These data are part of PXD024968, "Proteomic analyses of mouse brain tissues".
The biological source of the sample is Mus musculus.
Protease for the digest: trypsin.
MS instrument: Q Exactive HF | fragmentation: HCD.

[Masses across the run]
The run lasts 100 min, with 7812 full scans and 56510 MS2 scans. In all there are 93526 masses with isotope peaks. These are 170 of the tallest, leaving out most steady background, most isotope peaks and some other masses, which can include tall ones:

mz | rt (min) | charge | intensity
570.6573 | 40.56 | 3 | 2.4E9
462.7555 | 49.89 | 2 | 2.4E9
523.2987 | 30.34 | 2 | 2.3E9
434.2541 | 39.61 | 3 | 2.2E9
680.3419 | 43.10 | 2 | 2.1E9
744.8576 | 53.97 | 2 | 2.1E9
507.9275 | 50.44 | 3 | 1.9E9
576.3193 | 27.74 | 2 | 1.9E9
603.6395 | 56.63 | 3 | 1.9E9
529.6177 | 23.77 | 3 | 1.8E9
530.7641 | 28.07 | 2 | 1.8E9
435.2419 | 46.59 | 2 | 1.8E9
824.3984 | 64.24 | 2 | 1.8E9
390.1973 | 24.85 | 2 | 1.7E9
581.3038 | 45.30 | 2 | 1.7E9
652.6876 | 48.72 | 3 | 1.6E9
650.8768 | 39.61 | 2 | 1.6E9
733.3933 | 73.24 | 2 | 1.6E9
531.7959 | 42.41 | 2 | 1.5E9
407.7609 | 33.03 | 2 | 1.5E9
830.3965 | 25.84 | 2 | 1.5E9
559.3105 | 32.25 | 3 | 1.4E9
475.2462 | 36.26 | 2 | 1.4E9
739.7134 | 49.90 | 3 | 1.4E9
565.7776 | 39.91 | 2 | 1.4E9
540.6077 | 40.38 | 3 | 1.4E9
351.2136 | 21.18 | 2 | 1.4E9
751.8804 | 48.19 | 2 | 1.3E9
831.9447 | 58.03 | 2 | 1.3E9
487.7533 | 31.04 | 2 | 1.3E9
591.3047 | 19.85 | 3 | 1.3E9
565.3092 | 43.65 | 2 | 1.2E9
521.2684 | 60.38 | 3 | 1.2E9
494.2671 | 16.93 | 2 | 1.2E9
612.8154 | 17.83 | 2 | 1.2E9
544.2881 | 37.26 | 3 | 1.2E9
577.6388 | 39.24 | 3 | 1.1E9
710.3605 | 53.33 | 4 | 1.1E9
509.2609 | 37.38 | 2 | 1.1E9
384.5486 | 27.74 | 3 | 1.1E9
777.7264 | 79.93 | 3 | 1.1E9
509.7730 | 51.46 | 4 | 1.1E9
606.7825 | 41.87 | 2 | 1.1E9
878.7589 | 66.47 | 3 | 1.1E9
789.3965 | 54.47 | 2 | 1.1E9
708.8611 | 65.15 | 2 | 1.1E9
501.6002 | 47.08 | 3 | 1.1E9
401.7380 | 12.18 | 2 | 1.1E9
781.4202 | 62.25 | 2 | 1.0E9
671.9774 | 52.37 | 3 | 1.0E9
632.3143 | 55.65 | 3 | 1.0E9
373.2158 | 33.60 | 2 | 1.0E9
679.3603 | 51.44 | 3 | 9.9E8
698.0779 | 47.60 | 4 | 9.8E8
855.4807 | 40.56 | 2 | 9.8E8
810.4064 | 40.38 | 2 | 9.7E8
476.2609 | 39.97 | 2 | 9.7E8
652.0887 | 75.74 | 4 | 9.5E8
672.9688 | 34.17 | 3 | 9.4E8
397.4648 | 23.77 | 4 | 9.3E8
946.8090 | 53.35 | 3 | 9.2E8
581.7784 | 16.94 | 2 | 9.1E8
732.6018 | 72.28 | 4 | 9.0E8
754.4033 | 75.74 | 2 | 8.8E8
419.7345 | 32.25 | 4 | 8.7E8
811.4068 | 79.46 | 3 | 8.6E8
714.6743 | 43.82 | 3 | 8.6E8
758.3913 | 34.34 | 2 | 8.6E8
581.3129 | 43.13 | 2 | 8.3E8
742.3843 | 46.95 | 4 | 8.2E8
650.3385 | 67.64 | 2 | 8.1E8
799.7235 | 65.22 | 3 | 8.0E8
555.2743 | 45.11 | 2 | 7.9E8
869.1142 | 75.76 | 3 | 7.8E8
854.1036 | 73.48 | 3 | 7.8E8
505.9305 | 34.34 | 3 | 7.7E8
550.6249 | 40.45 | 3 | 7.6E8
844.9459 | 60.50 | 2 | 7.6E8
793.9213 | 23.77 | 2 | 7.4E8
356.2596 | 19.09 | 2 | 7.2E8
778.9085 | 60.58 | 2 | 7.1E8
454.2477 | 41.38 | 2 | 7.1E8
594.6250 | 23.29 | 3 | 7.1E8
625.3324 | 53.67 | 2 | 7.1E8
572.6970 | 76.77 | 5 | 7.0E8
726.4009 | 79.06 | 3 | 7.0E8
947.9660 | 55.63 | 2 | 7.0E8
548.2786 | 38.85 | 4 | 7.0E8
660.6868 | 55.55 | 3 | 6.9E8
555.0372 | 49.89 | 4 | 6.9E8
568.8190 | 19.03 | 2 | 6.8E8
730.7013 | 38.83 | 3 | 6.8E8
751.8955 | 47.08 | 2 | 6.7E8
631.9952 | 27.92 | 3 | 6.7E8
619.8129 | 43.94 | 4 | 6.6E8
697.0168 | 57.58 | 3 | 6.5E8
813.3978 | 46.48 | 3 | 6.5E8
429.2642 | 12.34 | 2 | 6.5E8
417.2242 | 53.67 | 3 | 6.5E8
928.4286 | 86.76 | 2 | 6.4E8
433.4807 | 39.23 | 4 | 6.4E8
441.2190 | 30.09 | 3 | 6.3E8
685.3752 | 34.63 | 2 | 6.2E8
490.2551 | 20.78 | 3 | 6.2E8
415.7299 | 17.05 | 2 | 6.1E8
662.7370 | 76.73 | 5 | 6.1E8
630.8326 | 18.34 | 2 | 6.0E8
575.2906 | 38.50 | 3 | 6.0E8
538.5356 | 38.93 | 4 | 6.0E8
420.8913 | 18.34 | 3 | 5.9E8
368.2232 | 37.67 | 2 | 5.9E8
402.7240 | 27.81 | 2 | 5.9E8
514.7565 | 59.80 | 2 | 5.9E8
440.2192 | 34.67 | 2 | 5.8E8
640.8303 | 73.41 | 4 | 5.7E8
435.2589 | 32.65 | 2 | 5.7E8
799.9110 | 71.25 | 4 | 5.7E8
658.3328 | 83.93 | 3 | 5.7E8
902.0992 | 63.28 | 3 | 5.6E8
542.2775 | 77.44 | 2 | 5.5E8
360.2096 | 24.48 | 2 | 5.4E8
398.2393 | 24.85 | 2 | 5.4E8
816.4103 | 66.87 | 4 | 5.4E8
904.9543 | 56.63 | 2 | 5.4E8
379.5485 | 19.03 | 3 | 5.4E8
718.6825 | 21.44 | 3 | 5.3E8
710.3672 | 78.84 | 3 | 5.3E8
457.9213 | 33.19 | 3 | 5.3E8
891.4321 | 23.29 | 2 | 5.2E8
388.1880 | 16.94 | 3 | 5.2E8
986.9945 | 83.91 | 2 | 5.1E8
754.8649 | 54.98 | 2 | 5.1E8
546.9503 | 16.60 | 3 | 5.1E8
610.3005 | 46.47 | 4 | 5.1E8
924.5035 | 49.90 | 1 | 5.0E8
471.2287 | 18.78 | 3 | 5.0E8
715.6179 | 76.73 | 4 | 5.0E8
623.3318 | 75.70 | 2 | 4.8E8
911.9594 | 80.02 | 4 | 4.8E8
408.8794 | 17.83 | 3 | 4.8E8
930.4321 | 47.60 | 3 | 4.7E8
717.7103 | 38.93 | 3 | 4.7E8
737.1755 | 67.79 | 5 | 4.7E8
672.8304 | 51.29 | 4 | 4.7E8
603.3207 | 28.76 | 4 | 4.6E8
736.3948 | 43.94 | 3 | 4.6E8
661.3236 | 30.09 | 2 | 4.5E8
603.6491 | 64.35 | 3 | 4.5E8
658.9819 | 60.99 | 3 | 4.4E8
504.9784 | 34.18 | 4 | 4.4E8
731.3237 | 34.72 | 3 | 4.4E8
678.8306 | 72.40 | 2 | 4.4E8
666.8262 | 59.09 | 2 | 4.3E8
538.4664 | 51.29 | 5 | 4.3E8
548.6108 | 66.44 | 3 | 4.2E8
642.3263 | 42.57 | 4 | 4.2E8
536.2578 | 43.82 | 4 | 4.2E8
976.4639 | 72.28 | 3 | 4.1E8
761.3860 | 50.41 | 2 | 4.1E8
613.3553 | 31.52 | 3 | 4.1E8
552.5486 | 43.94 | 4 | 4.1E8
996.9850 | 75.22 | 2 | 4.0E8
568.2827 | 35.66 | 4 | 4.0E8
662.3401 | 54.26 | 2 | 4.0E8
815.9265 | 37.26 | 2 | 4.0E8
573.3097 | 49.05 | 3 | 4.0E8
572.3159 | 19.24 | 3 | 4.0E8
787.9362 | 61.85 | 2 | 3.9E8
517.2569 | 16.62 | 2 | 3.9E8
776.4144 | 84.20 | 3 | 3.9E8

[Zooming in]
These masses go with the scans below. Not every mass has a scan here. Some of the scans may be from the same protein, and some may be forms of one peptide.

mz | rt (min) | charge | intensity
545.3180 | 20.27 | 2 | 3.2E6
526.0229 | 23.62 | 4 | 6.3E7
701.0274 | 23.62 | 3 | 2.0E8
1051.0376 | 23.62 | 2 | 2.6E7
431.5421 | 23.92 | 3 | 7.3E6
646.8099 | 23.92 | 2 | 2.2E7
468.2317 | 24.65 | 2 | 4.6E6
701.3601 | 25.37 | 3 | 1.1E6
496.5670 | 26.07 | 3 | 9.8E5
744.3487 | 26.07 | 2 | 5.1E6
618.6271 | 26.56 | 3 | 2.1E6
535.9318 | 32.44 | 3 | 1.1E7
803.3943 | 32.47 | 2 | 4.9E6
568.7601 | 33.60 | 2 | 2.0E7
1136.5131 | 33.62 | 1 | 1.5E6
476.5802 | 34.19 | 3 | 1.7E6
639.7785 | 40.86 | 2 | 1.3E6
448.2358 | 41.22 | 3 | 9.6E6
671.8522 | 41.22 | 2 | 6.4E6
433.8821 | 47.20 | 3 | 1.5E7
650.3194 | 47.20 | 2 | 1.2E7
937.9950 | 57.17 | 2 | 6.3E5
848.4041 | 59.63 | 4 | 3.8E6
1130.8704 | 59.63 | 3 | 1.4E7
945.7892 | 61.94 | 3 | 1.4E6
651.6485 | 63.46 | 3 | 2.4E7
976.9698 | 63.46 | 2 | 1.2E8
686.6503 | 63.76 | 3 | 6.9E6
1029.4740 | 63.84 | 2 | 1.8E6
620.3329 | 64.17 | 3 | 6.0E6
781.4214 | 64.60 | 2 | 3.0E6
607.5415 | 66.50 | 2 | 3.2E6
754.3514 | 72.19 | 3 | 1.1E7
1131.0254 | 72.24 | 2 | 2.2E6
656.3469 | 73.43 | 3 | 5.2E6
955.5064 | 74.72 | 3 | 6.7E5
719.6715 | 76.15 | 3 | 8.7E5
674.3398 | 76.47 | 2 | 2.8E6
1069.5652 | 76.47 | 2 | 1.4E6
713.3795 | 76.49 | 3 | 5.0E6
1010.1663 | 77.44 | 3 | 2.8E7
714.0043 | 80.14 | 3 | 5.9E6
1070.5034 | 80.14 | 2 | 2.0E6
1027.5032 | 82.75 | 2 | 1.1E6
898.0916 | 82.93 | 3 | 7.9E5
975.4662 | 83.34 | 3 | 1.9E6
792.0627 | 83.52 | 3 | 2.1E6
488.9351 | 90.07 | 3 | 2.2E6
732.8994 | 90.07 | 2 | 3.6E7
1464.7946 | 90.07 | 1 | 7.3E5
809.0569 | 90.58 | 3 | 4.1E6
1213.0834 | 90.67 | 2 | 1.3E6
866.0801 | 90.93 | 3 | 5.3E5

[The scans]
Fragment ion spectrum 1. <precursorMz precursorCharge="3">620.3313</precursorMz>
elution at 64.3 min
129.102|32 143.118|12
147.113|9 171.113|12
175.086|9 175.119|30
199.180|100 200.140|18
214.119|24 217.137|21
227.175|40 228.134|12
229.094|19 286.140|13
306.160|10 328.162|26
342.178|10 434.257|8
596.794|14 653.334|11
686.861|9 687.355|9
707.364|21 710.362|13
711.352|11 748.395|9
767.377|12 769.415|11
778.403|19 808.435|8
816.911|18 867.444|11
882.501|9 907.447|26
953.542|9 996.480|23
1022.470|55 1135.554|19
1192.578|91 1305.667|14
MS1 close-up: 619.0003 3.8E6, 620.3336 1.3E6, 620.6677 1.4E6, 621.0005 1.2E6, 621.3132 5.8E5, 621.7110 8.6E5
What each peak is:
143.118  internal LG-CO
171.113  internal LG
175.119  y1
199.180  a2
200.140  internal NL-CO
214.119  internal VN
227.175  b2
228.134  internal NL
229.094  internal NN
286.140  internal GID
328.162  internal VNN
342.178  internal NNL
434.257  y3
596.794  y10^2
653.334  y11^2
707.364  y5
710.362  y12^2
767.377  y13^2
778.403  y6
816.911  y14^2
907.447  y7
1022.470  y8
1135.554  y9
1192.578  y10
1305.667  y11
Candidate: IIVNNLGIDEASWMKR
Probability: 0.99

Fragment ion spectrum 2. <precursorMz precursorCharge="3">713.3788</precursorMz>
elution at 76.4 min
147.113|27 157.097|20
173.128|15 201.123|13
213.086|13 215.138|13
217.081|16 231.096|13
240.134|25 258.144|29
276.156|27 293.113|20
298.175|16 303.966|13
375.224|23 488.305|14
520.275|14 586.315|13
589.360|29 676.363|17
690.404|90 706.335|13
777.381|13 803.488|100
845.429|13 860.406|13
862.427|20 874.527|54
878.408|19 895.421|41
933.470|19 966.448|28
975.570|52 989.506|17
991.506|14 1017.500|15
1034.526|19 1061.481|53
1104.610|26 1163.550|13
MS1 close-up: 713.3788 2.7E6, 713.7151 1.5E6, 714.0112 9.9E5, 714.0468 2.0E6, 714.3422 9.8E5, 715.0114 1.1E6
What each peak is:
147.113  y1
157.097  b2
213.086  internal TE-H2O
215.138  internal LT
231.096  internal TE
258.144  y2-H2O
276.156  y2
293.113  internal YE
375.224  y3
488.305  y4
520.275  internal VYEK
589.360  y5
676.363  b6
690.404  y6
803.488  y7
862.427  b8
874.527  y8
933.470  b9
975.570  y9
991.506  y18^2
1017.500  b10-NH3
1034.526  b10
1104.610  y10
1163.550  b11
Candidate: GVYEKVGEATETALTTLVEK
Probability: 0.99

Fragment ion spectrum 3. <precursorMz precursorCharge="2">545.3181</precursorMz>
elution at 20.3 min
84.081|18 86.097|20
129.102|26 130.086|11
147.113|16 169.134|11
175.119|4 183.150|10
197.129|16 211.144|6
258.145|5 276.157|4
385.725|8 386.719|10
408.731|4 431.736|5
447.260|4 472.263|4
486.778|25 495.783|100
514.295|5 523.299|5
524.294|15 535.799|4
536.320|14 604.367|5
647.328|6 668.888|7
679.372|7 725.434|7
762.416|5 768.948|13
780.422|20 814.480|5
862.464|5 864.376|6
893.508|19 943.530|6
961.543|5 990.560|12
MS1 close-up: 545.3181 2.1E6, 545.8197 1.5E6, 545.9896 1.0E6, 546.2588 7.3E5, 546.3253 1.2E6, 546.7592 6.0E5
What each peak is: no ion series assigned
Candidate: no reliable match

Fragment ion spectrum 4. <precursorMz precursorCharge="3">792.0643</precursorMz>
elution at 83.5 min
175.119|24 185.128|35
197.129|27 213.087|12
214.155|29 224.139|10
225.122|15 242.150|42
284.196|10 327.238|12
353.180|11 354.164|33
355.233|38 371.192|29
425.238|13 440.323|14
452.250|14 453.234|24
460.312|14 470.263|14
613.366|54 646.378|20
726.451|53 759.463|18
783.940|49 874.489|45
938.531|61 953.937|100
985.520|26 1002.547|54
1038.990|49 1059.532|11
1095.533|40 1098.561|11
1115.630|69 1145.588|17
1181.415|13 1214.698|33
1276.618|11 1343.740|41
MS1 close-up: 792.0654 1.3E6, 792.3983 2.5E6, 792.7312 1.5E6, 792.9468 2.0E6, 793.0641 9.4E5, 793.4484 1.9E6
What each peak is:
175.119  y1
185.128  b2
197.129  internal PV
213.087  internal PD
284.196  internal ILG
327.238  a4
355.233  b4
425.238  internal DIPV
613.366  y5
726.451  y6
938.531  y8
953.937  y16^2
1038.990  y18^2
1095.533  y19^2
1098.561  y9
1145.588  b11
1276.618  b12
Candidate: AILGLPNSVEEMC[+57.0215]PDIPVLER plus a sodium ion in place of a proton (+21.982 Da), site not determined
Probability: 0.90

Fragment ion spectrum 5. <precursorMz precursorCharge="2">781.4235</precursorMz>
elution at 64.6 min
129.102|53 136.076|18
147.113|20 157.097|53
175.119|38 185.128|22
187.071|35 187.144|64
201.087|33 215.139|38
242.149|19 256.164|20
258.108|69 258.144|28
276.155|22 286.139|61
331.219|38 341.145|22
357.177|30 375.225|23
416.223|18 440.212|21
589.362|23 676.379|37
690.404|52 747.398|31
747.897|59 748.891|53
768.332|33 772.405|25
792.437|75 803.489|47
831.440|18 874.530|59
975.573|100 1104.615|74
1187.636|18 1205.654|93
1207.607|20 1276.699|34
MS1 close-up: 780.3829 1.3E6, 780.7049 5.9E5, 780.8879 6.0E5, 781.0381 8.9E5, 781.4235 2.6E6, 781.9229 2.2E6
Relative to scan 2, this peptide measures about 576.28 Da lighter. Shared peaks include that scan's y2, y3, y5, y6, y7, y8, y9 and y10. Moved by the same mass: scan 2's b8 to 286.139 (b3 here).
What each peak is:
129.102  a2
147.113  y1
157.097  b2
185.128  internal AL
187.071  internal GE
187.144  internal LT-CO
201.087  internal EA
215.139  internal LT
258.108  internal GEA
258.144  a3
276.155  y2
286.139  b3
357.177  b4
375.225  y3
440.212  b5-H2O
589.362  y5
690.404  y6
803.489  y7
874.530  y8
975.573  y9
1104.615  y10
1205.654  y11
1276.699  y12
Candidate: VGEATETALTTLVEK
Probability: 0.99

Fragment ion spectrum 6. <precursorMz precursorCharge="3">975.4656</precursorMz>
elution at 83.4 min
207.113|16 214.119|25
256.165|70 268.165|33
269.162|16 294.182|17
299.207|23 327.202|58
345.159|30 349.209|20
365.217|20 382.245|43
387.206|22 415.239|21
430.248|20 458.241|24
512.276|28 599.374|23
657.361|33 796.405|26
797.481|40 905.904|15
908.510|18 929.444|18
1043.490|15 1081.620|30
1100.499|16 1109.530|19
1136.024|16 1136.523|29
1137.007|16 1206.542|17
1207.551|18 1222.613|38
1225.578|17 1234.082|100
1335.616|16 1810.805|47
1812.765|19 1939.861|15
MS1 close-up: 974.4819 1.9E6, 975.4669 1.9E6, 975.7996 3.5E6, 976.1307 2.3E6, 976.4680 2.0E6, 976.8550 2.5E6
What each peak is:
214.119  internal AAA
256.165  b3
268.165  internal PVA
299.207  a4
327.202  b4
345.159  internal AAAM
349.209  y3
415.239  internal PVAF
430.248  a5
458.241  b5
512.276  y4
657.361  internal PVAFLE
905.904  y15^2
929.444  y8
1043.490  y9
1100.499  y18^2
1136.024  y19^2
1136.523  y19^2 M+1
1206.542  y10
1207.551  y10 M+1
1225.578  y21-NH3^2
1234.082  y21^2
1810.805  y15
1939.861  y16
Candidate: LAAAMPVAFLEPELNEYNAC[+57.0215]SVYTTK plus a sodium ion in place of a proton (+21.982 Da), site not determined
Probability: 0.40

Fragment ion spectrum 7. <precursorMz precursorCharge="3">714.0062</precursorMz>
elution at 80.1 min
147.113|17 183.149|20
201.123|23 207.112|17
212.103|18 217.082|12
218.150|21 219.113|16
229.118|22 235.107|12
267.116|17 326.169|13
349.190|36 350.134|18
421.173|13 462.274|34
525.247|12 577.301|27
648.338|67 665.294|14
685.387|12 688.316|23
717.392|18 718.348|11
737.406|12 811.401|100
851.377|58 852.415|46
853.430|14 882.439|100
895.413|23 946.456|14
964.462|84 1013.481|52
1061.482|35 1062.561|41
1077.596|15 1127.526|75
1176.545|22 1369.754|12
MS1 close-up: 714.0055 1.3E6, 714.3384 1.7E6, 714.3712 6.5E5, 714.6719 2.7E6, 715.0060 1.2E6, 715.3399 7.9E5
What each peak is:
147.113  y1
201.123  y2-NH3
207.112  internal AY-CO
218.150  y2
229.118  internal LD
235.107  internal AY
349.190  y3
350.134  internal YAD
421.173  internal AYAD
462.274  y4
577.301  y5
648.338  y6
688.316  b6
811.401  y7
851.377  b7
882.439  y8
946.456  b8-H2O
964.462  b8
1013.481  y9
1127.526  b9
1176.545  y10
Candidate: SKLDEDYLYMAYADIMAK
Probability: 0.99

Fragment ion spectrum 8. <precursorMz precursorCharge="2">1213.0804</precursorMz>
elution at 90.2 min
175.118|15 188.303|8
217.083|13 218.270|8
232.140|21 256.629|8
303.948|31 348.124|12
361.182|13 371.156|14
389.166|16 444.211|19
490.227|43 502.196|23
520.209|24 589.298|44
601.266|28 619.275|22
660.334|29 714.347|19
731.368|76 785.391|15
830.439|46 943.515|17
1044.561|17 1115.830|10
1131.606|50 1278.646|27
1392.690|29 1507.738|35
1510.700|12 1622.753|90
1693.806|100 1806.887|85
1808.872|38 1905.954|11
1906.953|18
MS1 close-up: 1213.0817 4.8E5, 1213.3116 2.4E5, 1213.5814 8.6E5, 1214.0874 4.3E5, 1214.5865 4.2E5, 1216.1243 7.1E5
What each peak is:
175.118  y1
217.083  internal SE
232.140  y2
348.124  internal SEM
361.182  y3
371.156  b4-H2O
389.166  b4
490.227  y4
502.196  b5-H2O
520.209  b5
589.298  y5
601.266  b6-H2O
619.275  b6
660.334  y6
714.347  b7-H2O
731.368  y7
785.391  b8-H2O
830.439  y8
943.515  y9
1044.561  y10
1131.606  y11
1278.646  y12
1392.690  y13
1507.738  y14
1622.753  y15
1693.806  y16
1806.887  y17
1905.954  y18
1906.953  y18 M+1
Candidate: TASEMVLADDNFSTIVAAVEEGR
Probability: 0.99

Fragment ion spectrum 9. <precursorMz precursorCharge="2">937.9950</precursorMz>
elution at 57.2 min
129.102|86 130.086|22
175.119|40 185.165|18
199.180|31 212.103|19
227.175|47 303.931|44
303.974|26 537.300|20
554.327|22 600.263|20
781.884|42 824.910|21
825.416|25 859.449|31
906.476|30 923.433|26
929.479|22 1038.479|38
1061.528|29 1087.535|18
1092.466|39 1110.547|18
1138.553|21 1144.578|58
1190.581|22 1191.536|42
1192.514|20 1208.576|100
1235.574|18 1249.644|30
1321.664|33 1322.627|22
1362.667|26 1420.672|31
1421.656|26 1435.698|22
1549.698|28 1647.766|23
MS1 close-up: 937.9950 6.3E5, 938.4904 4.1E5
Against scan 1, the neutral mass is about 16.00 Da heavier. Shared peaks include scan 1's b2 and y1. Moved by the same mass, divided by the ion's charge: scan 1's y7 to 923.433, y8 to 1038.479, y10 to 1208.576, y11 to 1321.664, y14^2 to 824.910.
What each peak is:
175.119  y1
199.180  a2
227.175  b2
537.300  b5-NH3
554.327  b5
824.910  y14^2
825.416  y14^2 M+1
923.433  y7
929.479  p-NH3^2
1038.479  y8
1144.578  y10-CH4SO
1190.581  y10-H2O
1191.536  y10-NH3
1208.576  y10
1321.664  y11
1435.698  y12
Candidate: IIVNNLGIDEASWM[+15.9949]KR
Probability: 0.90

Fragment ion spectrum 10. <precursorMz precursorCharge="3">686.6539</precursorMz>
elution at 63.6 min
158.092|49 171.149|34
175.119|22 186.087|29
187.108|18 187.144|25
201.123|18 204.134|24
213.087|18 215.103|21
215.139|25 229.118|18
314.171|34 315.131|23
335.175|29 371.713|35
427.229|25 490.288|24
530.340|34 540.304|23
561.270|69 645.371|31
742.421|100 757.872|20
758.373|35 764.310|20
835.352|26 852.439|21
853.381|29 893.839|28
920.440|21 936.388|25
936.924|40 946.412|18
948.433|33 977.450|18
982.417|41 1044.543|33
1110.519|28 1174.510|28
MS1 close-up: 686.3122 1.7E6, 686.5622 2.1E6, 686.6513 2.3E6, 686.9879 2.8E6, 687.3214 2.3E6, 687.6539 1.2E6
What each peak is:
158.092  a2
186.087  b2
187.108  y2-NH3
204.134  y2
315.131  b3
335.175  y3
561.270  y5
764.310  b7
835.352  b8
853.381  y7
920.440  a9
936.924  y16^2
948.433  b9
982.417  y8
1110.519  y9
Candidate: NAENAIEALKEYEPEMGK and a sodium ion in place of a proton (+21.982 Da), position not fixed by the fragments
Probability: 0.90

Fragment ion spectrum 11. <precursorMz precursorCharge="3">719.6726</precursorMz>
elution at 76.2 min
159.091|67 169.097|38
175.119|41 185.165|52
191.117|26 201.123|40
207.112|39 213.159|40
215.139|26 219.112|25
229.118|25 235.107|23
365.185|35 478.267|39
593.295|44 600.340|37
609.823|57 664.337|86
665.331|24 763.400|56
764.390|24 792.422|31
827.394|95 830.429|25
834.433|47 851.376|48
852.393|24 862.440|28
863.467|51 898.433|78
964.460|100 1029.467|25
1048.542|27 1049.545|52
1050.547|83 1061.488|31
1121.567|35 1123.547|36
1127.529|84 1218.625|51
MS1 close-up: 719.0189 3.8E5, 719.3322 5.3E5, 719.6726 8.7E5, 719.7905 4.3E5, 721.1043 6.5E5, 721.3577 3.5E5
What each peak is:
201.123  y2-NH3
365.185  y3
478.267  y4
593.295  y5
664.337  y6
763.400  y7-CH4SO
827.394  y7
834.433  y8-CH4SO
851.376  b7
898.433  y8
964.460  b8
1029.467  y9
1127.529  b9
Candidate: SKLDEDYLYMAYADIM[+15.9949]AK with an M+1 precursor
Probability: 0.98

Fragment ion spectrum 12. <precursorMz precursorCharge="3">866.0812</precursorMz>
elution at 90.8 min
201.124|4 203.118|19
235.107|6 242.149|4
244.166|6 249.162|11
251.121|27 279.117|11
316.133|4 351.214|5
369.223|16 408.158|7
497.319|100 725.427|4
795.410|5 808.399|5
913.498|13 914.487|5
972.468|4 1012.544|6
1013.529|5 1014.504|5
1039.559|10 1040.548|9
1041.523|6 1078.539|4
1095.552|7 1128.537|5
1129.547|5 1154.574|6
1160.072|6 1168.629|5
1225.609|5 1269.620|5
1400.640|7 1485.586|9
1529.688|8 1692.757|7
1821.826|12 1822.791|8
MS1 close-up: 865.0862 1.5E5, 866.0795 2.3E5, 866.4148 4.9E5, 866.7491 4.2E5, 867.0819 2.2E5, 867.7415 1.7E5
What each peak is:
249.162  y4^2
251.121  a2
279.117  b2
351.214  internal PPR
408.158  b3
497.319  y4
725.427  y6
913.498  y8
1012.544  y9
1013.529  y18^2
1168.629  y11
1485.586  b12
Candidate: FMEYEMDLTFVGVVGMLDPPRK, carrying a sodium ion in place of a proton (+21.982 Da) at an undetermined site
Probability: 0.40

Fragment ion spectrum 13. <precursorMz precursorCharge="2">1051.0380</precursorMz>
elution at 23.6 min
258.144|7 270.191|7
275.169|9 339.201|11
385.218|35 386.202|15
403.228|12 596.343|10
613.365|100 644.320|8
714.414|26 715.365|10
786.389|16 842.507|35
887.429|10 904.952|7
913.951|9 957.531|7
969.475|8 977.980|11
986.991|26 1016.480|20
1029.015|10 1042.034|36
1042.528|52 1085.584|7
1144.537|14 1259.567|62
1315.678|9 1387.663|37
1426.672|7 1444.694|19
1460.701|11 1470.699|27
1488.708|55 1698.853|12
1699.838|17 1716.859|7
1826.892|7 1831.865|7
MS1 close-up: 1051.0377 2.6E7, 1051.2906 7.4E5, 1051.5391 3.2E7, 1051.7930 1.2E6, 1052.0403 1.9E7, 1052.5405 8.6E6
What each peak is:
258.144  y2-NH3
270.191  b2
275.169  y2
339.201  internal PLQ
385.218  b3
386.202  y3-NH3
403.228  y3
596.343  y5-NH3
613.365  y5
644.320  b5
714.414  y6
786.389  b7
842.507  y7
887.429  b8
904.952  b16-H2O^2
913.951  b16^2
957.531  y8
969.475  b17-NH3^2
977.980  b17^2
1016.480  b9
1042.034  p-H2O^2
1042.528  p-NH3^2
1085.584  y9
1144.537  b10
1259.567  b11
1315.678  y11
1387.663  b12
1470.699  b13-H2O
1488.708  b13
1698.853  b15
1699.838  y15-NH3
1716.859  y15
1826.892  b16
1831.865  y16
Candidate: IRDQMAATEQDKTPLQQK
Probability: 0.99

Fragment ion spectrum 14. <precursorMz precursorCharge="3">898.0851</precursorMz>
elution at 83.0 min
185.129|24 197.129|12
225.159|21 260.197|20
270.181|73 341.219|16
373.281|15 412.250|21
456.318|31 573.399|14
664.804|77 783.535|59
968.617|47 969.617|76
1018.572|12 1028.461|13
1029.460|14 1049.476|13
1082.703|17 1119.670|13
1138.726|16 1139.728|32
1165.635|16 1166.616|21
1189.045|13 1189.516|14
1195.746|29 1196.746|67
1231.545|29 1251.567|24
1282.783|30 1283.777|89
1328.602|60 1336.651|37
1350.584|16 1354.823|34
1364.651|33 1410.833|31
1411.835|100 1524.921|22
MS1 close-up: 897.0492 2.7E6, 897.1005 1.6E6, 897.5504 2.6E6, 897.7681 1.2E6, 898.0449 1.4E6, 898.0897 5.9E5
What each peak is: no ion series assigned
Candidate: none found

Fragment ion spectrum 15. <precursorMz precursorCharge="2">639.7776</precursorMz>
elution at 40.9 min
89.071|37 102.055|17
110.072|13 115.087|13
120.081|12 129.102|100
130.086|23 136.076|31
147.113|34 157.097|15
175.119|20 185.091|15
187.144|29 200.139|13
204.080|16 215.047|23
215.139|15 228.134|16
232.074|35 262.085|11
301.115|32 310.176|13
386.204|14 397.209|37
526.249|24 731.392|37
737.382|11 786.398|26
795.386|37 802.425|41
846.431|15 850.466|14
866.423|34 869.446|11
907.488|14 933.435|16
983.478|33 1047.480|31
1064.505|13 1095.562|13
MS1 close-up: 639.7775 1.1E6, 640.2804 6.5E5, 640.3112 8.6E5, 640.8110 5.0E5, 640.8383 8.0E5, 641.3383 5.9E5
What each peak is:
102.055  imm(E)
120.081  imm(F)
129.102  y1-H2O
130.086  y1-NH3
136.076  imm(Y)
147.113  y1
204.080  a2
232.074  b2
310.176  y2
397.209  y3
526.249  y4
786.398  y6
933.435  y7
983.478  y8-CH4SO
1047.480  y8
Candidate: AC[+57.0215]NM[+15.9949]FLESYK
Probability: 0.99

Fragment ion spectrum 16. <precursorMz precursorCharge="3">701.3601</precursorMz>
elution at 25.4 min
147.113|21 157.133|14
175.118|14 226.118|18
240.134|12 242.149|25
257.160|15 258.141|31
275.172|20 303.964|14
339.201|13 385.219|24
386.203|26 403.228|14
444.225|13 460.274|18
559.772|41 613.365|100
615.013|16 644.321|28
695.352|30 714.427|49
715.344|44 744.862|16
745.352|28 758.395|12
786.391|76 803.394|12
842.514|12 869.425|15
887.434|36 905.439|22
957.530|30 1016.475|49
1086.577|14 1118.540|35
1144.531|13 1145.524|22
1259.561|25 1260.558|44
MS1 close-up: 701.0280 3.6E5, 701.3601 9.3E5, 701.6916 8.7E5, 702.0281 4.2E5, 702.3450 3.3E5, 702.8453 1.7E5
Compared with scan 13, this peptide measures about 1.00 Da heavier. Shared peaks include that scan's b8, b9, y2, y3, y5, y6, y7 and y8. Moved by the same mass: that scan's b10 to 1145.524, b11 to 1260.558, y9 to 1086.577.
What each peak is:
147.113  y1
242.149  internal LQ
257.160  y2-H2O
258.141  y2-NH3
275.172  y2
339.201  internal PLQ
385.219  b3
386.203  y3-NH3
403.228  y3
444.225  b8^2
613.365  y5
644.321  b5
695.352  p-H2O^3
714.427  y6
715.344  b6
745.352  b13^2
758.395  a7
786.391  b7
842.514  y7
869.425  b8-H2O
887.434  b8
905.439  b16-H2O^2
957.530  y8
1016.475  b9
1086.577  y9
1145.524  b10
1260.558  b11
Candidate: IRDQMAATEQ[+0.9840]DKTPLQQK
Probability: 0.60
Alternative assignments: IRDQMAATEQDKTPLQQK with an M+1 precursor - 0.35

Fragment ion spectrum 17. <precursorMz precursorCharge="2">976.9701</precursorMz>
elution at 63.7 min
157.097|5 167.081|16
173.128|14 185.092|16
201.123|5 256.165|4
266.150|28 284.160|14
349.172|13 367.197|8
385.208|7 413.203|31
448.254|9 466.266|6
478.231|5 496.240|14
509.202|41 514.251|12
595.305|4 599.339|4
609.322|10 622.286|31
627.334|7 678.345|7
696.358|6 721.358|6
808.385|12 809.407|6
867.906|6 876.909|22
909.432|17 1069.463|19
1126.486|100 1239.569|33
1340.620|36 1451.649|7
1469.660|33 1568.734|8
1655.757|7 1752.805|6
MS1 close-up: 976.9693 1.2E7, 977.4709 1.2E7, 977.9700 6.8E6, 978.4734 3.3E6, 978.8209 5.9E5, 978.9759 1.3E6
What each peak is:
157.097  internal PS-CO
167.081  internal PS-H2O
173.128  a2
185.092  internal PS
201.123  b2
266.150  internal PSV-H2O
284.160  internal PSV
349.172  y3
367.197  b4-H2O
385.208  b4
413.203  internal PSVE
466.266  b5-H2O
509.202  y4
514.251  internal PSVET
595.305  b6-H2O
622.286  y5
627.334  internal PSVETL
696.358  b7-H2O
721.358  y6
808.385  y7
867.906  y16-H2O^2
876.909  y16^2
909.432  y8
1069.463  y9
1126.486  y10
1239.569  y11
1340.620  y12
1451.649  y13-H2O
1469.660  y13
1568.734  y14
1655.757  y15
1752.805  y16
Candidate: SLPSVETLGC[+57.0215]TSVIC[+57.0215]SDK
Probability: 0.99

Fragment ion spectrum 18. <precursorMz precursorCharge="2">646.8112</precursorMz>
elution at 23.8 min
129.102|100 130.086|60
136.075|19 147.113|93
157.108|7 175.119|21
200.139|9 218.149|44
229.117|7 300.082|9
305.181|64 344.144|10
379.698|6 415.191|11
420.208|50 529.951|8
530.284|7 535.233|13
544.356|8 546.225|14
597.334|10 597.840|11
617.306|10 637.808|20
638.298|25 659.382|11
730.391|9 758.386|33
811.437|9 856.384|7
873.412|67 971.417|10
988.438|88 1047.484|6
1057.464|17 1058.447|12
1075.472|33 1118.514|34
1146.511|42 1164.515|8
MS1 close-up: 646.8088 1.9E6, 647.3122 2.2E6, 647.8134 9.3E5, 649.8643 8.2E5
What each peak is:
129.102  y1-H2O
130.086  y1-NH3
147.113  y1
200.139  y2-H2O
218.149  y2
229.117  internal LD
305.181  y3
344.144  internal LDD
379.698  b6^2
415.191  b3
420.208  y4
535.233  y5
637.808  p-H2O^2
638.298  p-NH3^2
730.391  a6
758.386  b6
856.384  b7-NH3
873.412  b7
971.417  b8-NH3
988.438  b8
1057.464  b9-H2O
1058.447  b9-NH3
1075.472  b9
1118.514  a10
1146.511  b10
Candidate: REEMVLDDSAK
Probability: 0.99

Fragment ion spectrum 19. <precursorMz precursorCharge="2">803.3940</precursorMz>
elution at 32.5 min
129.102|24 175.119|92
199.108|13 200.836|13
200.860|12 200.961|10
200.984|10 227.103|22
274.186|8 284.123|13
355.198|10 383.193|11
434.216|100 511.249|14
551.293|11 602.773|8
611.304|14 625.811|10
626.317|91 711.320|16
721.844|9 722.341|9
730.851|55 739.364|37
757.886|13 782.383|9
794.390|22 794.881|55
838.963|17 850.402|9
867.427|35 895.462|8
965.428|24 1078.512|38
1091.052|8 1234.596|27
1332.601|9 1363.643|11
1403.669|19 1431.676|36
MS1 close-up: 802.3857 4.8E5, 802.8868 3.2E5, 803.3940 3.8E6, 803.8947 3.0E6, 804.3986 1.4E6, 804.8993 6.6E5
What each peak is:
175.119  y1
199.108  internal PE-CO
227.103  internal PE
274.186  y2
284.123  internal PEG
383.193  internal PEGV
511.249  b6
551.293  y4
611.304  internal PEGVID
626.317  y10^2
711.320  y5
730.851  y12-NH3^2
739.364  b8
794.390  p-H2O^2
794.881  p-NH3^2
850.402  y6-NH3
867.427  y6
895.462  b9
965.428  y7-NH3
1078.512  y8-NH3
1234.596  y10-NH3
1332.601  b12
1363.643  y11-NH3
1403.669  a13
1431.676  b13
Candidate: GAPEGVIDRC[+57.0215]NYVR
Probability: 0.99

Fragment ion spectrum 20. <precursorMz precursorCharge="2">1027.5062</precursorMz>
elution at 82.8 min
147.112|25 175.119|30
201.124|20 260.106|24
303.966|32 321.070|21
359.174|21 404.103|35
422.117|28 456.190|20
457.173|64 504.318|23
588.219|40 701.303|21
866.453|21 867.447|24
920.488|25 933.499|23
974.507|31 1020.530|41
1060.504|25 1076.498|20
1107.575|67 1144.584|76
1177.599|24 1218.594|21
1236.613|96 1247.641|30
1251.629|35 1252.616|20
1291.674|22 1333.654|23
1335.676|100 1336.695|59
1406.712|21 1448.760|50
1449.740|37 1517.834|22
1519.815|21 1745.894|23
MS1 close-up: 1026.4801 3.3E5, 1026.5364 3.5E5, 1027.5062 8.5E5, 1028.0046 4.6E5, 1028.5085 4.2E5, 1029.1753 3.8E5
What each peak is:
147.112  y1
260.106  b2
359.174  b3
456.190  b4-H2O
457.173  b4-NH3
504.318  y4
588.219  b5-NH3
701.303  b6-NH3
933.499  y8
1020.530  y9
1107.575  y10
1218.594  y11-H2O
1236.613  y11
1335.676  y12
1448.760  y13
Candidate: QMVDMLVESSSNVEMILK with an M+1 precursor
Probability: 0.99

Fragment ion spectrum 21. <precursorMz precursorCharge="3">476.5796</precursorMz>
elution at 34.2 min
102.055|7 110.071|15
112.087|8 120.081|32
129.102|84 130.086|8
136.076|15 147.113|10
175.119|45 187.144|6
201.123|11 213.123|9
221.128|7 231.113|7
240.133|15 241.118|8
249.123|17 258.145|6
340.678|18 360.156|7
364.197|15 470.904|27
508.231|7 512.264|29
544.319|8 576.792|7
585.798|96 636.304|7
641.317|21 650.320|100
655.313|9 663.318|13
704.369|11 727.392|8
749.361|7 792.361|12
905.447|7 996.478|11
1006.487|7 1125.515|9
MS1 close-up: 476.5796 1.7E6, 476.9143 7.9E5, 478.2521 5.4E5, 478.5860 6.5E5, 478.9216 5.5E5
What each peak is:
102.055  imm(E)
112.087  imm(R-NH3)
120.081  imm(F)
175.119  y1
221.128  internal FT-CO
231.113  internal FT-H2O
240.133  b2-H2O
241.118  b2-NH3
249.123  internal FT
258.145  b2
340.678  y5^2
470.904  p-NH3^3
512.264  y8^2
576.792  y9-H2O^2
585.798  y9^2
641.317  y10-H2O^2
650.320  y10^2
663.318  y5-NH3
792.361  y6-NH3
905.447  y7-NH3
1006.487  y8-NH3
Candidate: KEFTLEFSRDR
Probability: 0.99

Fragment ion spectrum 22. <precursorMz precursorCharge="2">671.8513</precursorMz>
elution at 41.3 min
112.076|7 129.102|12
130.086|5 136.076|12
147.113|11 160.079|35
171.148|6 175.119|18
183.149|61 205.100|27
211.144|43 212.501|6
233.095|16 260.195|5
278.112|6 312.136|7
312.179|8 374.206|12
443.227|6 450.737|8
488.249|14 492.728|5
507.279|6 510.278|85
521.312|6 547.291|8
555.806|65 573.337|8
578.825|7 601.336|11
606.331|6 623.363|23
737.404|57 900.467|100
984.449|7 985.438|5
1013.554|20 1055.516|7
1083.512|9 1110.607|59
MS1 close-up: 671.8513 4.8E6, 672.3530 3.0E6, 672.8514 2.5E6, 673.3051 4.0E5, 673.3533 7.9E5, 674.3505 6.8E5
What each peak is:
136.076  imm(Y)
175.119  y1
183.149  internal PL-CO
205.100  a2
211.144  internal PL
233.095  b2
278.112  internal YN
312.136  b3-H2O
312.179  y2
374.206  internal PLY
450.737  y7^2
488.249  internal PLYN
507.279  y8^2
510.278  y4
547.291  y9-NH3^2
555.806  y9^2
601.336  internal PLYNL
606.331  y10^2
623.363  y5
737.404  y6
900.467  y7
1013.554  y8
1110.607  y9
Candidate: MTPLYNLPTHR
Probability: 0.99

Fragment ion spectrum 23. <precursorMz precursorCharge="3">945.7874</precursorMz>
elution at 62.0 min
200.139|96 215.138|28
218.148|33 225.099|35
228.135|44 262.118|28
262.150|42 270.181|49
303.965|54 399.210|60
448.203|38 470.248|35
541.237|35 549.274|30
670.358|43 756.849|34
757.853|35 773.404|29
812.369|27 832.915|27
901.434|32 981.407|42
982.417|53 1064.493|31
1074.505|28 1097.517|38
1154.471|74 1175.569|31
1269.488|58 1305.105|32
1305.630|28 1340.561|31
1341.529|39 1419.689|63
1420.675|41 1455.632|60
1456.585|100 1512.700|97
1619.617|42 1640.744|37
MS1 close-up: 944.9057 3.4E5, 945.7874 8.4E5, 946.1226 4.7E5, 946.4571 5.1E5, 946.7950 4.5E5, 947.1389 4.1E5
What each peak is:
200.139  a2
228.135  b2
262.150  y2
399.210  y3
470.248  y4
549.274  y10^2
670.358  y6
756.849  y14^2
812.369  y15-NH3^2
901.434  b8-H2O
1064.493  b9-H2O
1305.630  b11-H2O
1512.700  y14
1640.744  y15
Candidate: QVFNSLTEYIQGPC[+57.0215]TGNQQSLAHSR
Probability: 0.90

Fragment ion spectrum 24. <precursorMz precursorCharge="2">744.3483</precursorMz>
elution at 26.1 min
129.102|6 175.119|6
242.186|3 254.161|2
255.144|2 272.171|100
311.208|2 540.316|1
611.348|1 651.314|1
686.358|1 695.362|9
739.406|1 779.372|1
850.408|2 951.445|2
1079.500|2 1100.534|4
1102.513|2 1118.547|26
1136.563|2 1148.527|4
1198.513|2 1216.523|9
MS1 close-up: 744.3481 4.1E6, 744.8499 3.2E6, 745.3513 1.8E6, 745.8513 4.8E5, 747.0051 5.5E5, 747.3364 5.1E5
What each peak is:
175.119  y1
242.186  b2
254.161  y2-H2O
255.144  y2-NH3
272.171  y2
311.208  b3-H3PO4
540.316  b5-H3PO4
611.348  b6-H3PO4
651.314  y5
695.362  p-H3PO4^2
739.406  b7-H3PO4
779.372  y6
850.408  y7
951.445  y8
1079.500  y9
1118.547  b10-H3PO4
1148.527  y10-H3PO4
1198.513  b10-H2O
1216.523  b10
Candidate: KIS[+79.9663]QTAQTYDPR
Probability: 0.99

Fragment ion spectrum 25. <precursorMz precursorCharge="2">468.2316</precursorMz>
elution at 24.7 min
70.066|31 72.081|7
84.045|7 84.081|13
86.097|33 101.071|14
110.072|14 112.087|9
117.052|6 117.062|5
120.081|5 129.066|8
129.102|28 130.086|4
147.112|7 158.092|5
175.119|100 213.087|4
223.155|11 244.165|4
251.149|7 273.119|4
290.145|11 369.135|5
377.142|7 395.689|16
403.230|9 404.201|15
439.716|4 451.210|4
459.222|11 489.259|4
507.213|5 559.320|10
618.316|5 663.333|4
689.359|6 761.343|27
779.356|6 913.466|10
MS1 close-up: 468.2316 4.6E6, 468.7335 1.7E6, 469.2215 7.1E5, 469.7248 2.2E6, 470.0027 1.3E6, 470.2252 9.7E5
What each peak is:
70.066  imm(P)
72.081  imm(V)
86.097  imm(L/I)
101.071  a2
112.087  imm(R-NH3)
129.066  b2
158.092  y1-NH3
175.119  y1
273.119  y2-NH3
290.145  y2
377.142  b4
395.689  y7-NH3^2
403.230  y3
404.201  y7^2
439.716  y8^2
459.222  p-H2O^2
559.320  y5
761.343  b8
Candidate: GAPEGVIDR with a sodium ion in place of a proton (+21.982 Da) (unlocalised)
Probability: 0.90

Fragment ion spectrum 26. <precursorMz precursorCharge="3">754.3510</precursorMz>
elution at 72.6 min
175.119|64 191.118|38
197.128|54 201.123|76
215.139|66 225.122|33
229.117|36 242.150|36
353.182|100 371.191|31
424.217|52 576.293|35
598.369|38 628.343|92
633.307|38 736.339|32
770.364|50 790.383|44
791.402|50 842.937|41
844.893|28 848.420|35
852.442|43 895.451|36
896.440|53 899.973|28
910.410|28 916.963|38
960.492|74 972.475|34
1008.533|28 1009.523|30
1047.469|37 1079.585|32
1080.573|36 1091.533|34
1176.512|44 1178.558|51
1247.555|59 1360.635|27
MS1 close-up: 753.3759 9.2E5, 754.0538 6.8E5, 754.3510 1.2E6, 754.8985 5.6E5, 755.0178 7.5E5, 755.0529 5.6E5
What each peak is:
175.119  y1
215.139  a2
225.122  b2-H2O
353.182  b3-H2O
371.191  b3
424.217  b4-H2O
633.307  y5
736.339  y12-NH3^2
770.364  y6
844.893  y14^2
910.410  y15^2
1047.469  y8
1176.512  y9
1247.555  y10
1360.635  y11
Candidate: ELQAMAEQLAENYHNTWGR
Probability: 0.99

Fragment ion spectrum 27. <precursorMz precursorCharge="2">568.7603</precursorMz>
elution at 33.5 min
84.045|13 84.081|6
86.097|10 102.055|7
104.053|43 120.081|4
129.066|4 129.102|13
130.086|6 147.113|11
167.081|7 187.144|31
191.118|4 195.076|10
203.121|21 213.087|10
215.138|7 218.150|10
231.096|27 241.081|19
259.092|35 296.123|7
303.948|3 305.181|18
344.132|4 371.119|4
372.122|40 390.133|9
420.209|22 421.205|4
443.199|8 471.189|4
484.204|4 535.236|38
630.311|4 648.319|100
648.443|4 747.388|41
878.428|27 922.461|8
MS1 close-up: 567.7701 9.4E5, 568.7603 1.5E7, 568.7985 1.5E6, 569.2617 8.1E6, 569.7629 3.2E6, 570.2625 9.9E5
Relative to scan 18, the neutral mass is about 156.10 Da lighter. Recurring here: scan 18's y1, y2, y3, y4 and y5. Shifted by that mass: that scan's b3 to 259.092 (b2 here).
What each peak is:
84.045  imm(E-H2O)
84.081  imm(K-NH3)
86.097  imm(L/I)
102.055  a1
104.053  imm(M)
129.102  y1-H2O
130.086  y1-NH3
147.113  y1
218.150  y2
231.096  a2
241.081  b2-H2O
259.092  b2
305.181  y3
372.122  b3-H2O
390.133  b3
420.209  y4
471.189  b4-H2O
535.236  y5
630.311  y6-H2O
648.319  y6
747.388  y7
878.428  y8
Candidate: EEMVLDDSAK
Probability: 0.99

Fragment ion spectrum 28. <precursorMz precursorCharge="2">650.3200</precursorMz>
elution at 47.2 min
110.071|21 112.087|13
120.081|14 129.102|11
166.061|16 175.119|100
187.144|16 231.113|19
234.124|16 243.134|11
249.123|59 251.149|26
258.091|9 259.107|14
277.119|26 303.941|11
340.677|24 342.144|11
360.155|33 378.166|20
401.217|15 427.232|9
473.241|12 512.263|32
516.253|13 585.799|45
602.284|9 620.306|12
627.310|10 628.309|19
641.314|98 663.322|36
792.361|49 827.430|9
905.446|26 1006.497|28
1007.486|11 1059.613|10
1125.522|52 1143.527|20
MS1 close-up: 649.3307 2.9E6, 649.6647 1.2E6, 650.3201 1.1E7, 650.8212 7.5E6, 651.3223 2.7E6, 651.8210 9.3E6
Relative to scan 21, this peptide measures about 128.09 Da lighter. Shared peaks include that scan's y1, y5^2, y8^2 and y9^2.
What each peak is:
112.087  imm(R-NH3)
120.081  imm(F)
175.119  y1
243.134  internal LE
249.123  a2
259.107  b2-H2O
277.119  b2
340.677  y5^2
360.155  b3-H2O
378.166  b3
473.241  b4-H2O
512.263  y8^2
516.253  y4-NH3
585.799  y9^2
602.284  b5-H2O
641.314  p-H2O^2
663.322  y5-NH3
792.361  y6-NH3
905.446  y7-NH3
1006.497  y8-NH3
1125.522  b9
Candidate: EFTLEFSRDR
Probability: 0.99

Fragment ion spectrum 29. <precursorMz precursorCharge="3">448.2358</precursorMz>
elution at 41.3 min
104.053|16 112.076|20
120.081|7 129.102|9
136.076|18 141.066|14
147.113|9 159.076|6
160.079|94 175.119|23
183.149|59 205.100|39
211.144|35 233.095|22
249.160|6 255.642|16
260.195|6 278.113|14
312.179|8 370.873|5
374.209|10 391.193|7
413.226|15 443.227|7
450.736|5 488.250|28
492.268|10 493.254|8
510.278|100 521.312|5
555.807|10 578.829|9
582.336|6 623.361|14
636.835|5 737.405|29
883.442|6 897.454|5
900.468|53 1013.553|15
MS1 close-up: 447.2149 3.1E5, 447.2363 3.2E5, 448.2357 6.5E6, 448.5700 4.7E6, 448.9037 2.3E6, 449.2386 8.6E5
The same neutral mass as scan 22, in a different charge state and at about the same time. The peaks in common include scan 22's y2, y4, y5, y6, y7, y7^2, y8 and y9^2.
What each peak is:
104.053  imm(M)
136.076  imm(Y)
175.119  y1
183.149  internal PL-CO
205.100  a2
211.144  internal PL
233.095  b2
255.642  y4^2
278.113  internal YN
312.179  y2
370.873  y9^3
374.209  internal PLY
413.226  y3
443.227  b4
450.736  y7^2
488.250  internal PLYN
492.268  y4-H2O
493.254  y4-NH3
510.278  y4
555.807  y9^2
623.361  y5
737.405  y6
883.442  y7-NH3
900.468  y7
1013.553  y8
Candidate: MTPLYNLPTHR
Probability: 0.99

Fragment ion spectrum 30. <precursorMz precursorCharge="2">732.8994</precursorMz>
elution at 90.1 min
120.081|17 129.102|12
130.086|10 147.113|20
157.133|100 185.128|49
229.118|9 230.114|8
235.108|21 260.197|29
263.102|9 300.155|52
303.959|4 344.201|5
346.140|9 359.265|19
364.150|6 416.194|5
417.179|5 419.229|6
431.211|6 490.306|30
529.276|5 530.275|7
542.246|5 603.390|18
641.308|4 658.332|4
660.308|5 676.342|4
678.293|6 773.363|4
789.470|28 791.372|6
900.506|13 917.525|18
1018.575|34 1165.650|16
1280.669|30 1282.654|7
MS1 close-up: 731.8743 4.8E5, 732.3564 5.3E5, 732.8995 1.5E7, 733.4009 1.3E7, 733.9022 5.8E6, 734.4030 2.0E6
What each peak is:
120.081  imm(F)
129.102  y1-H2O
130.086  y1-NH3
147.113  y1
157.133  a2
185.128  b2
229.118  internal LD
230.114  internal TQ
235.108  internal DF-CO
260.197  y2
263.102  internal DF
300.155  b3
344.201  internal LMV
346.140  internal DFT-H2O
359.265  y3
364.150  internal DFT
416.194  internal TQW
431.211  internal WLM
490.306  y4
529.276  internal TQWL
603.390  y5
789.470  y6
900.506  y7-NH3
917.525  y7
1018.575  y8
1165.650  y9
1280.669  y10
Candidate: ALDFTQWLMVLK
Probability: 0.99

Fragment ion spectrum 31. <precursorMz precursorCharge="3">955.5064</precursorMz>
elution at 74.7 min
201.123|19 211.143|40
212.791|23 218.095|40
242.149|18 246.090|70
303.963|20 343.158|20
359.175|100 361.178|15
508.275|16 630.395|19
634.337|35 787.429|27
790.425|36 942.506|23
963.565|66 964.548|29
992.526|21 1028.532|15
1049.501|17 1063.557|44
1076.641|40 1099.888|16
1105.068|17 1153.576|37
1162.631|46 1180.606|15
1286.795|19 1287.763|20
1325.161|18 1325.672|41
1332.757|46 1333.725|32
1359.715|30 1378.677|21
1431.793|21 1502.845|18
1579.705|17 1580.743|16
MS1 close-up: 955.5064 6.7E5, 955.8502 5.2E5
What each peak is:
218.095  a2
246.090  b2
359.175  b3
634.337  y6
790.425  y8
992.526  y10
1049.501  b10
1063.557  y11
1162.631  y12
1332.757  y14
1359.715  b28^2
1431.793  y15
1502.845  y16
Candidate: NMLFSGTNIAAGK[+57.0215]AVGIVATTGVSTEIGK
Probability: 0.35

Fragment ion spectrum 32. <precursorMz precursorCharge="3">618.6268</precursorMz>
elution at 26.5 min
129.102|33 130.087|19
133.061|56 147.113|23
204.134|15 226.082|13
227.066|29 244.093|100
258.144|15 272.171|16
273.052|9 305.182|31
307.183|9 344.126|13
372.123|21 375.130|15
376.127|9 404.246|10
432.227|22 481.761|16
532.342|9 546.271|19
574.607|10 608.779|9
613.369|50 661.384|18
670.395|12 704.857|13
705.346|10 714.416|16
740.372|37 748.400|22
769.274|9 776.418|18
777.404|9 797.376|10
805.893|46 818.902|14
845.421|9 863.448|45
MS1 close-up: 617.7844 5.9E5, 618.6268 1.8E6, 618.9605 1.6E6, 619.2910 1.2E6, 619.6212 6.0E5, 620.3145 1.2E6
What each peak is:
129.102  y1-H2O
130.087  y1-NH3
147.113  y1
226.082  b2-H2O
227.066  b2-NH3
244.093  b2
258.144  y2-NH3
307.183  y5^2
375.130  b3
613.369  y5
704.857  y12^2
714.416  y6
740.372  y13^2
769.274  b7
797.376  y14-NH3^2
805.893  y14^2
Candidate: DQMAATEQDKTPLQQK, carrying a sodium ion in place of a proton (+21.982 Da) at an undetermined site
Probability: 0.40

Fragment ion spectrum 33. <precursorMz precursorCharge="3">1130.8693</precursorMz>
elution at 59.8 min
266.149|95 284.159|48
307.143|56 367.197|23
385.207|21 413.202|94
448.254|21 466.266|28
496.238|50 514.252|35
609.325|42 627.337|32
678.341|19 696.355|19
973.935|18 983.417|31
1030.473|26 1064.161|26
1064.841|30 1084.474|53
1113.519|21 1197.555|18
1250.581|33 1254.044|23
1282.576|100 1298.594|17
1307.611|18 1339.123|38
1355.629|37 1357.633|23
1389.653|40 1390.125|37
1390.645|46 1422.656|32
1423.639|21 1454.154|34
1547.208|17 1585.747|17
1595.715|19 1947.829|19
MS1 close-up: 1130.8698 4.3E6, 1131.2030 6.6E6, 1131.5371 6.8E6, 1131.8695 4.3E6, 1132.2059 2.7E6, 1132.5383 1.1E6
What each peak is:
266.149  internal PSV-H2O
284.159  internal PSV
307.143  y2
367.197  b4-H2O
385.207  b4
413.202  internal PSVE
466.266  b5-H2O
514.252  internal PSVET
627.337  internal PSVETL
696.355  b7-H2O
973.935  y17^2
983.417  y8
1030.473  y18^2
1064.161  y29^3
1084.474  y9
1197.555  y10
1250.581  y23-CH4SO^2
1254.044  y22^2
1282.576  y23^2
1298.594  y11
1339.123  y24^2
1355.629  y12
1357.633  y25-CH4SO^2
1389.653  y25^2
1454.154  y26^2
1547.208  y28^2
1595.715  y29^2
Candidate: SLPSVETLGC[+57.0215]TSVIC[+57.0215]SDKTGTLTTNQM[+15.9949]SVC[+57.0215]K
Probability: 0.99

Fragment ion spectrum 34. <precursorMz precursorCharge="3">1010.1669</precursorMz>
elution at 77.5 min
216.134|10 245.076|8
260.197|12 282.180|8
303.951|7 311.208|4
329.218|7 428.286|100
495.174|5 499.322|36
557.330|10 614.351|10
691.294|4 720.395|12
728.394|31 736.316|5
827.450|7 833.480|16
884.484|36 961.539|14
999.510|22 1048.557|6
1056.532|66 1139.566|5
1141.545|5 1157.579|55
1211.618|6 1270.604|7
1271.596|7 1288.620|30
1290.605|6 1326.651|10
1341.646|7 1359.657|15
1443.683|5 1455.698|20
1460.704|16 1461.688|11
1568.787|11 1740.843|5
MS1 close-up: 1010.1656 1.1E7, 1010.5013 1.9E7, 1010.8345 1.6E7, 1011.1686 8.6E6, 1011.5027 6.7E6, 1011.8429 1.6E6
What each peak is:
216.134  b2
245.076  internal DE
260.197  y2
282.180  internal PAL
311.208  b3-H2O
329.218  b3
428.286  b4
495.174  internal SYDE
499.322  y5
557.330  b5
614.351  y6
720.395  b6
728.394  y7
833.480  b7
884.484  y9
961.539  b8
999.510  y10
1056.532  y11
1139.566  y12-H2O
1157.579  y12
1270.604  y13-H2O
1271.596  y13-NH3
1288.620  y13
1326.651  b11
1341.646  y14-H2O
1359.657  y14
1443.683  y15-NH3
1455.698  b12
1460.704  y15
1568.787  b13
Candidate: SKIVEYLQSYDEITAMTGDGVNDAPALK
Probability: 0.99

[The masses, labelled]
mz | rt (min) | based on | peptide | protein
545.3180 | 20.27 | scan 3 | unlabelled | -
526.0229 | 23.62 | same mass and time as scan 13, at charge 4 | IRDQMAATEQDKTPLQQK | Atp2a1
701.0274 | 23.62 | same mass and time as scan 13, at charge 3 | IRDQMAATEQDKTPLQQK | Atp2a1
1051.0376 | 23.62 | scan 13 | IRDQMAATEQDKTPLQQK | Atp2a1
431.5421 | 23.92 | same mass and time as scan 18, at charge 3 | REEMVLDDSAK | Atp2a1
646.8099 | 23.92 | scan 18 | REEMVLDDSAK | Atp2a1
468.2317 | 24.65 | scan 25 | GAPEGVIDR, carrying a sodium ion in place of a proton (+21.982 Da) at an undetermined site | Atp2a1 (or a close relative)
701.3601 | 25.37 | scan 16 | IRDQMAATEQ[+0.9840]DKTPLQQK (uncertain) | Atp2a1
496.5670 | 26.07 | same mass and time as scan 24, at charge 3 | KIS[+79.9663]QTAQTYDPR | Ryr1
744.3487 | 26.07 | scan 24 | KIS[+79.9663]QTAQTYDPR | Ryr1
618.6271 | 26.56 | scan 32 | DQMAATEQDKTPLQQK + a sodium ion in place of a proton (+21.982 Da) (site open) (only a guess) | Atp2a1, if the peptide is right
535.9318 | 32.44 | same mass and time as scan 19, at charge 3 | GAPEGVIDRC[+57.0215]NYVR | Atp2a1
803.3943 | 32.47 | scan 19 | GAPEGVIDRC[+57.0215]NYVR | Atp2a1
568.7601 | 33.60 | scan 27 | EEMVLDDSAK | Atp2a1
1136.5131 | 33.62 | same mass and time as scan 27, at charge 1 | EEMVLDDSAK | Atp2a1
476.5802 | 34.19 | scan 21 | KEFTLEFSRDR | Atp2a1 (or a close relative)
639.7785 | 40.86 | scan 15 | AC[+57.0215]NM[+15.9949]FLESYK | Ryr1
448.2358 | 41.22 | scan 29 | MTPLYNLPTHR | Ryr1
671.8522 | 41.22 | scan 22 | MTPLYNLPTHR | Ryr1
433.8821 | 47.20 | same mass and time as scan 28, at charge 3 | EFTLEFSRDR | Atp2a1 (or a close relative)
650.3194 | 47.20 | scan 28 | EFTLEFSRDR | Atp2a1 (or a close relative)
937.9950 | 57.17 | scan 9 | IIVNNLGIDEASWM[+15.9949]KR | Ryr1
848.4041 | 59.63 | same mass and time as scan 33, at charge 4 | SLPSVETLGC[+57.0215]TSVIC[+57.0215]SDKTGTLTTNQM[+15.9949]SVC[+57.0215]K | Atp2a1
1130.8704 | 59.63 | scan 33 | SLPSVETLGC[+57.0215]TSVIC[+57.0215]SDKTGTLTTNQM[+15.9949]SVC[+57.0215]K | Atp2a1
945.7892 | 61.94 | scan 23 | QVFNSLTEYIQGPC[+57.0215]TGNQQSLAHSR | Ryr1
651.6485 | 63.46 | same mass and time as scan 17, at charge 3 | SLPSVETLGC[+57.0215]TSVIC[+57.0215]SDK | Atp2a1 (or a close relative)
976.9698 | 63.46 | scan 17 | SLPSVETLGC[+57.0215]TSVIC[+57.0215]SDK | Atp2a1 (or a close relative)
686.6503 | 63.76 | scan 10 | NAENAIEALKEYEPEMGK and a sodium ion in place of a proton (+21.982 Da), position not fixed by the fragments | Atp2a1 (or a close relative)
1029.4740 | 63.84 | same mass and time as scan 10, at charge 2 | NAENAIEALKEYEPEMGK + a sodium ion in place of a proton (+21.982 Da) (site open) | Atp2a1 (or a close relative)
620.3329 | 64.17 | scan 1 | IIVNNLGIDEASWMKR | Ryr1
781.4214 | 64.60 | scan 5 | VGEATETALTTLVEK | Atp2a1
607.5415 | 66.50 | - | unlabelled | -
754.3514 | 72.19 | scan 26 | ELQAMAEQLAENYHNTWGR | Ryr1
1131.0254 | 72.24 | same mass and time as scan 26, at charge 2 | ELQAMAEQLAENYHNTWGR | Ryr1
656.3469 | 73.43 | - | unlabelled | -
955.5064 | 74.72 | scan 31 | NMLFSGTNIAAGK[+57.0215]AVGIVATTGVSTEIGK (only a guess) | Atp2a1, if the peptide is right
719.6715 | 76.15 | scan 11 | SKLDEDYLYMAYADIM[+15.9949]AK with an M+1 precursor | Ryr1
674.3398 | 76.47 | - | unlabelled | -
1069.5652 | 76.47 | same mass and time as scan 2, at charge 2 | GVYEKVGEATETALTTLVEK | Atp2a1
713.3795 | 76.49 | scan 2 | GVYEKVGEATETALTTLVEK | Atp2a1
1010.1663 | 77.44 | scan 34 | SKIVEYLQSYDEITAMTGDGVNDAPALK | Atp2a1
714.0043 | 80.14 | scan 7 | SKLDEDYLYMAYADIMAK | Ryr1
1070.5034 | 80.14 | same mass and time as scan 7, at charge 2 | SKLDEDYLYMAYADIMAK | Ryr1
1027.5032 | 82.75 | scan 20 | QMVDMLVESSSNVEMILK with an M+1 precursor | Ryr1
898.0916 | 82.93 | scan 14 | unlabelled | -
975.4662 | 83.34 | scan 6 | LAAAMPVAFLEPELNEYNAC[+57.0215]SVYTTK + a sodium ion in place of a proton (+21.982 Da) (site open) (only a guess) | Ryr1, if the peptide is right
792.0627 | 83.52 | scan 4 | AILGLPNSVEEMC[+57.0215]PDIPVLER and a sodium ion in place of a proton (+21.982 Da), position not fixed by the fragments | Ryr1
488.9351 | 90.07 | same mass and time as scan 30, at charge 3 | ALDFTQWLMVLK | Atp2a1
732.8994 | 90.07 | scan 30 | ALDFTQWLMVLK | Atp2a1
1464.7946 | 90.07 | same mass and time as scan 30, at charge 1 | ALDFTQWLMVLK | Atp2a1
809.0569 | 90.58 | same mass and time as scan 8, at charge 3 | TASEMVLADDNFSTIVAAVEEGR | Atp2a1 (or a close relative)
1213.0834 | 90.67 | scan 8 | TASEMVLADDNFSTIVAAVEEGR | Atp2a1 (or a close relative)
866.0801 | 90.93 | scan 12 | FMEYEMDLTFVGVVGMLDPPRK with a sodium ion in place of a proton (+21.982 Da); the site is not settled (only a guess) | Atp2a1, if the peptide is right

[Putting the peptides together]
- Scans 1, 4, 7, 9, 11, 15, 20, 22, 23, 24, 26 and 29: 9 peptides of Ryanodine receptor 1 (Ryr1, E9PZQ0). These scans cover residues 2842-2853, 2871-2889, 3229-3249, 3323-3338, 3639-3659, 3715-3732, 3963-3987 and 4046-4063 of its 5035 residues. Scan 6 may belong here too.
- Scans 2, 5, 8, 10, 13, 16, 17, 18, 19, 21, 25, 27, 28, 30, 33 and 34: 15 peptides of Sarcoplasmic/endoplasmic reticulum calcium ATPase 1 (Atp2a1, Q8R429). These scans cover residues 111-128, 235-252, 335-365, 432-451, 481-491, 516-529, 573-583, 685-712, 729-751 and 961-972 of its 994 residues. 6 of the peptides could also come from a close relative. Scans 12, 31 and 32 may belong here too.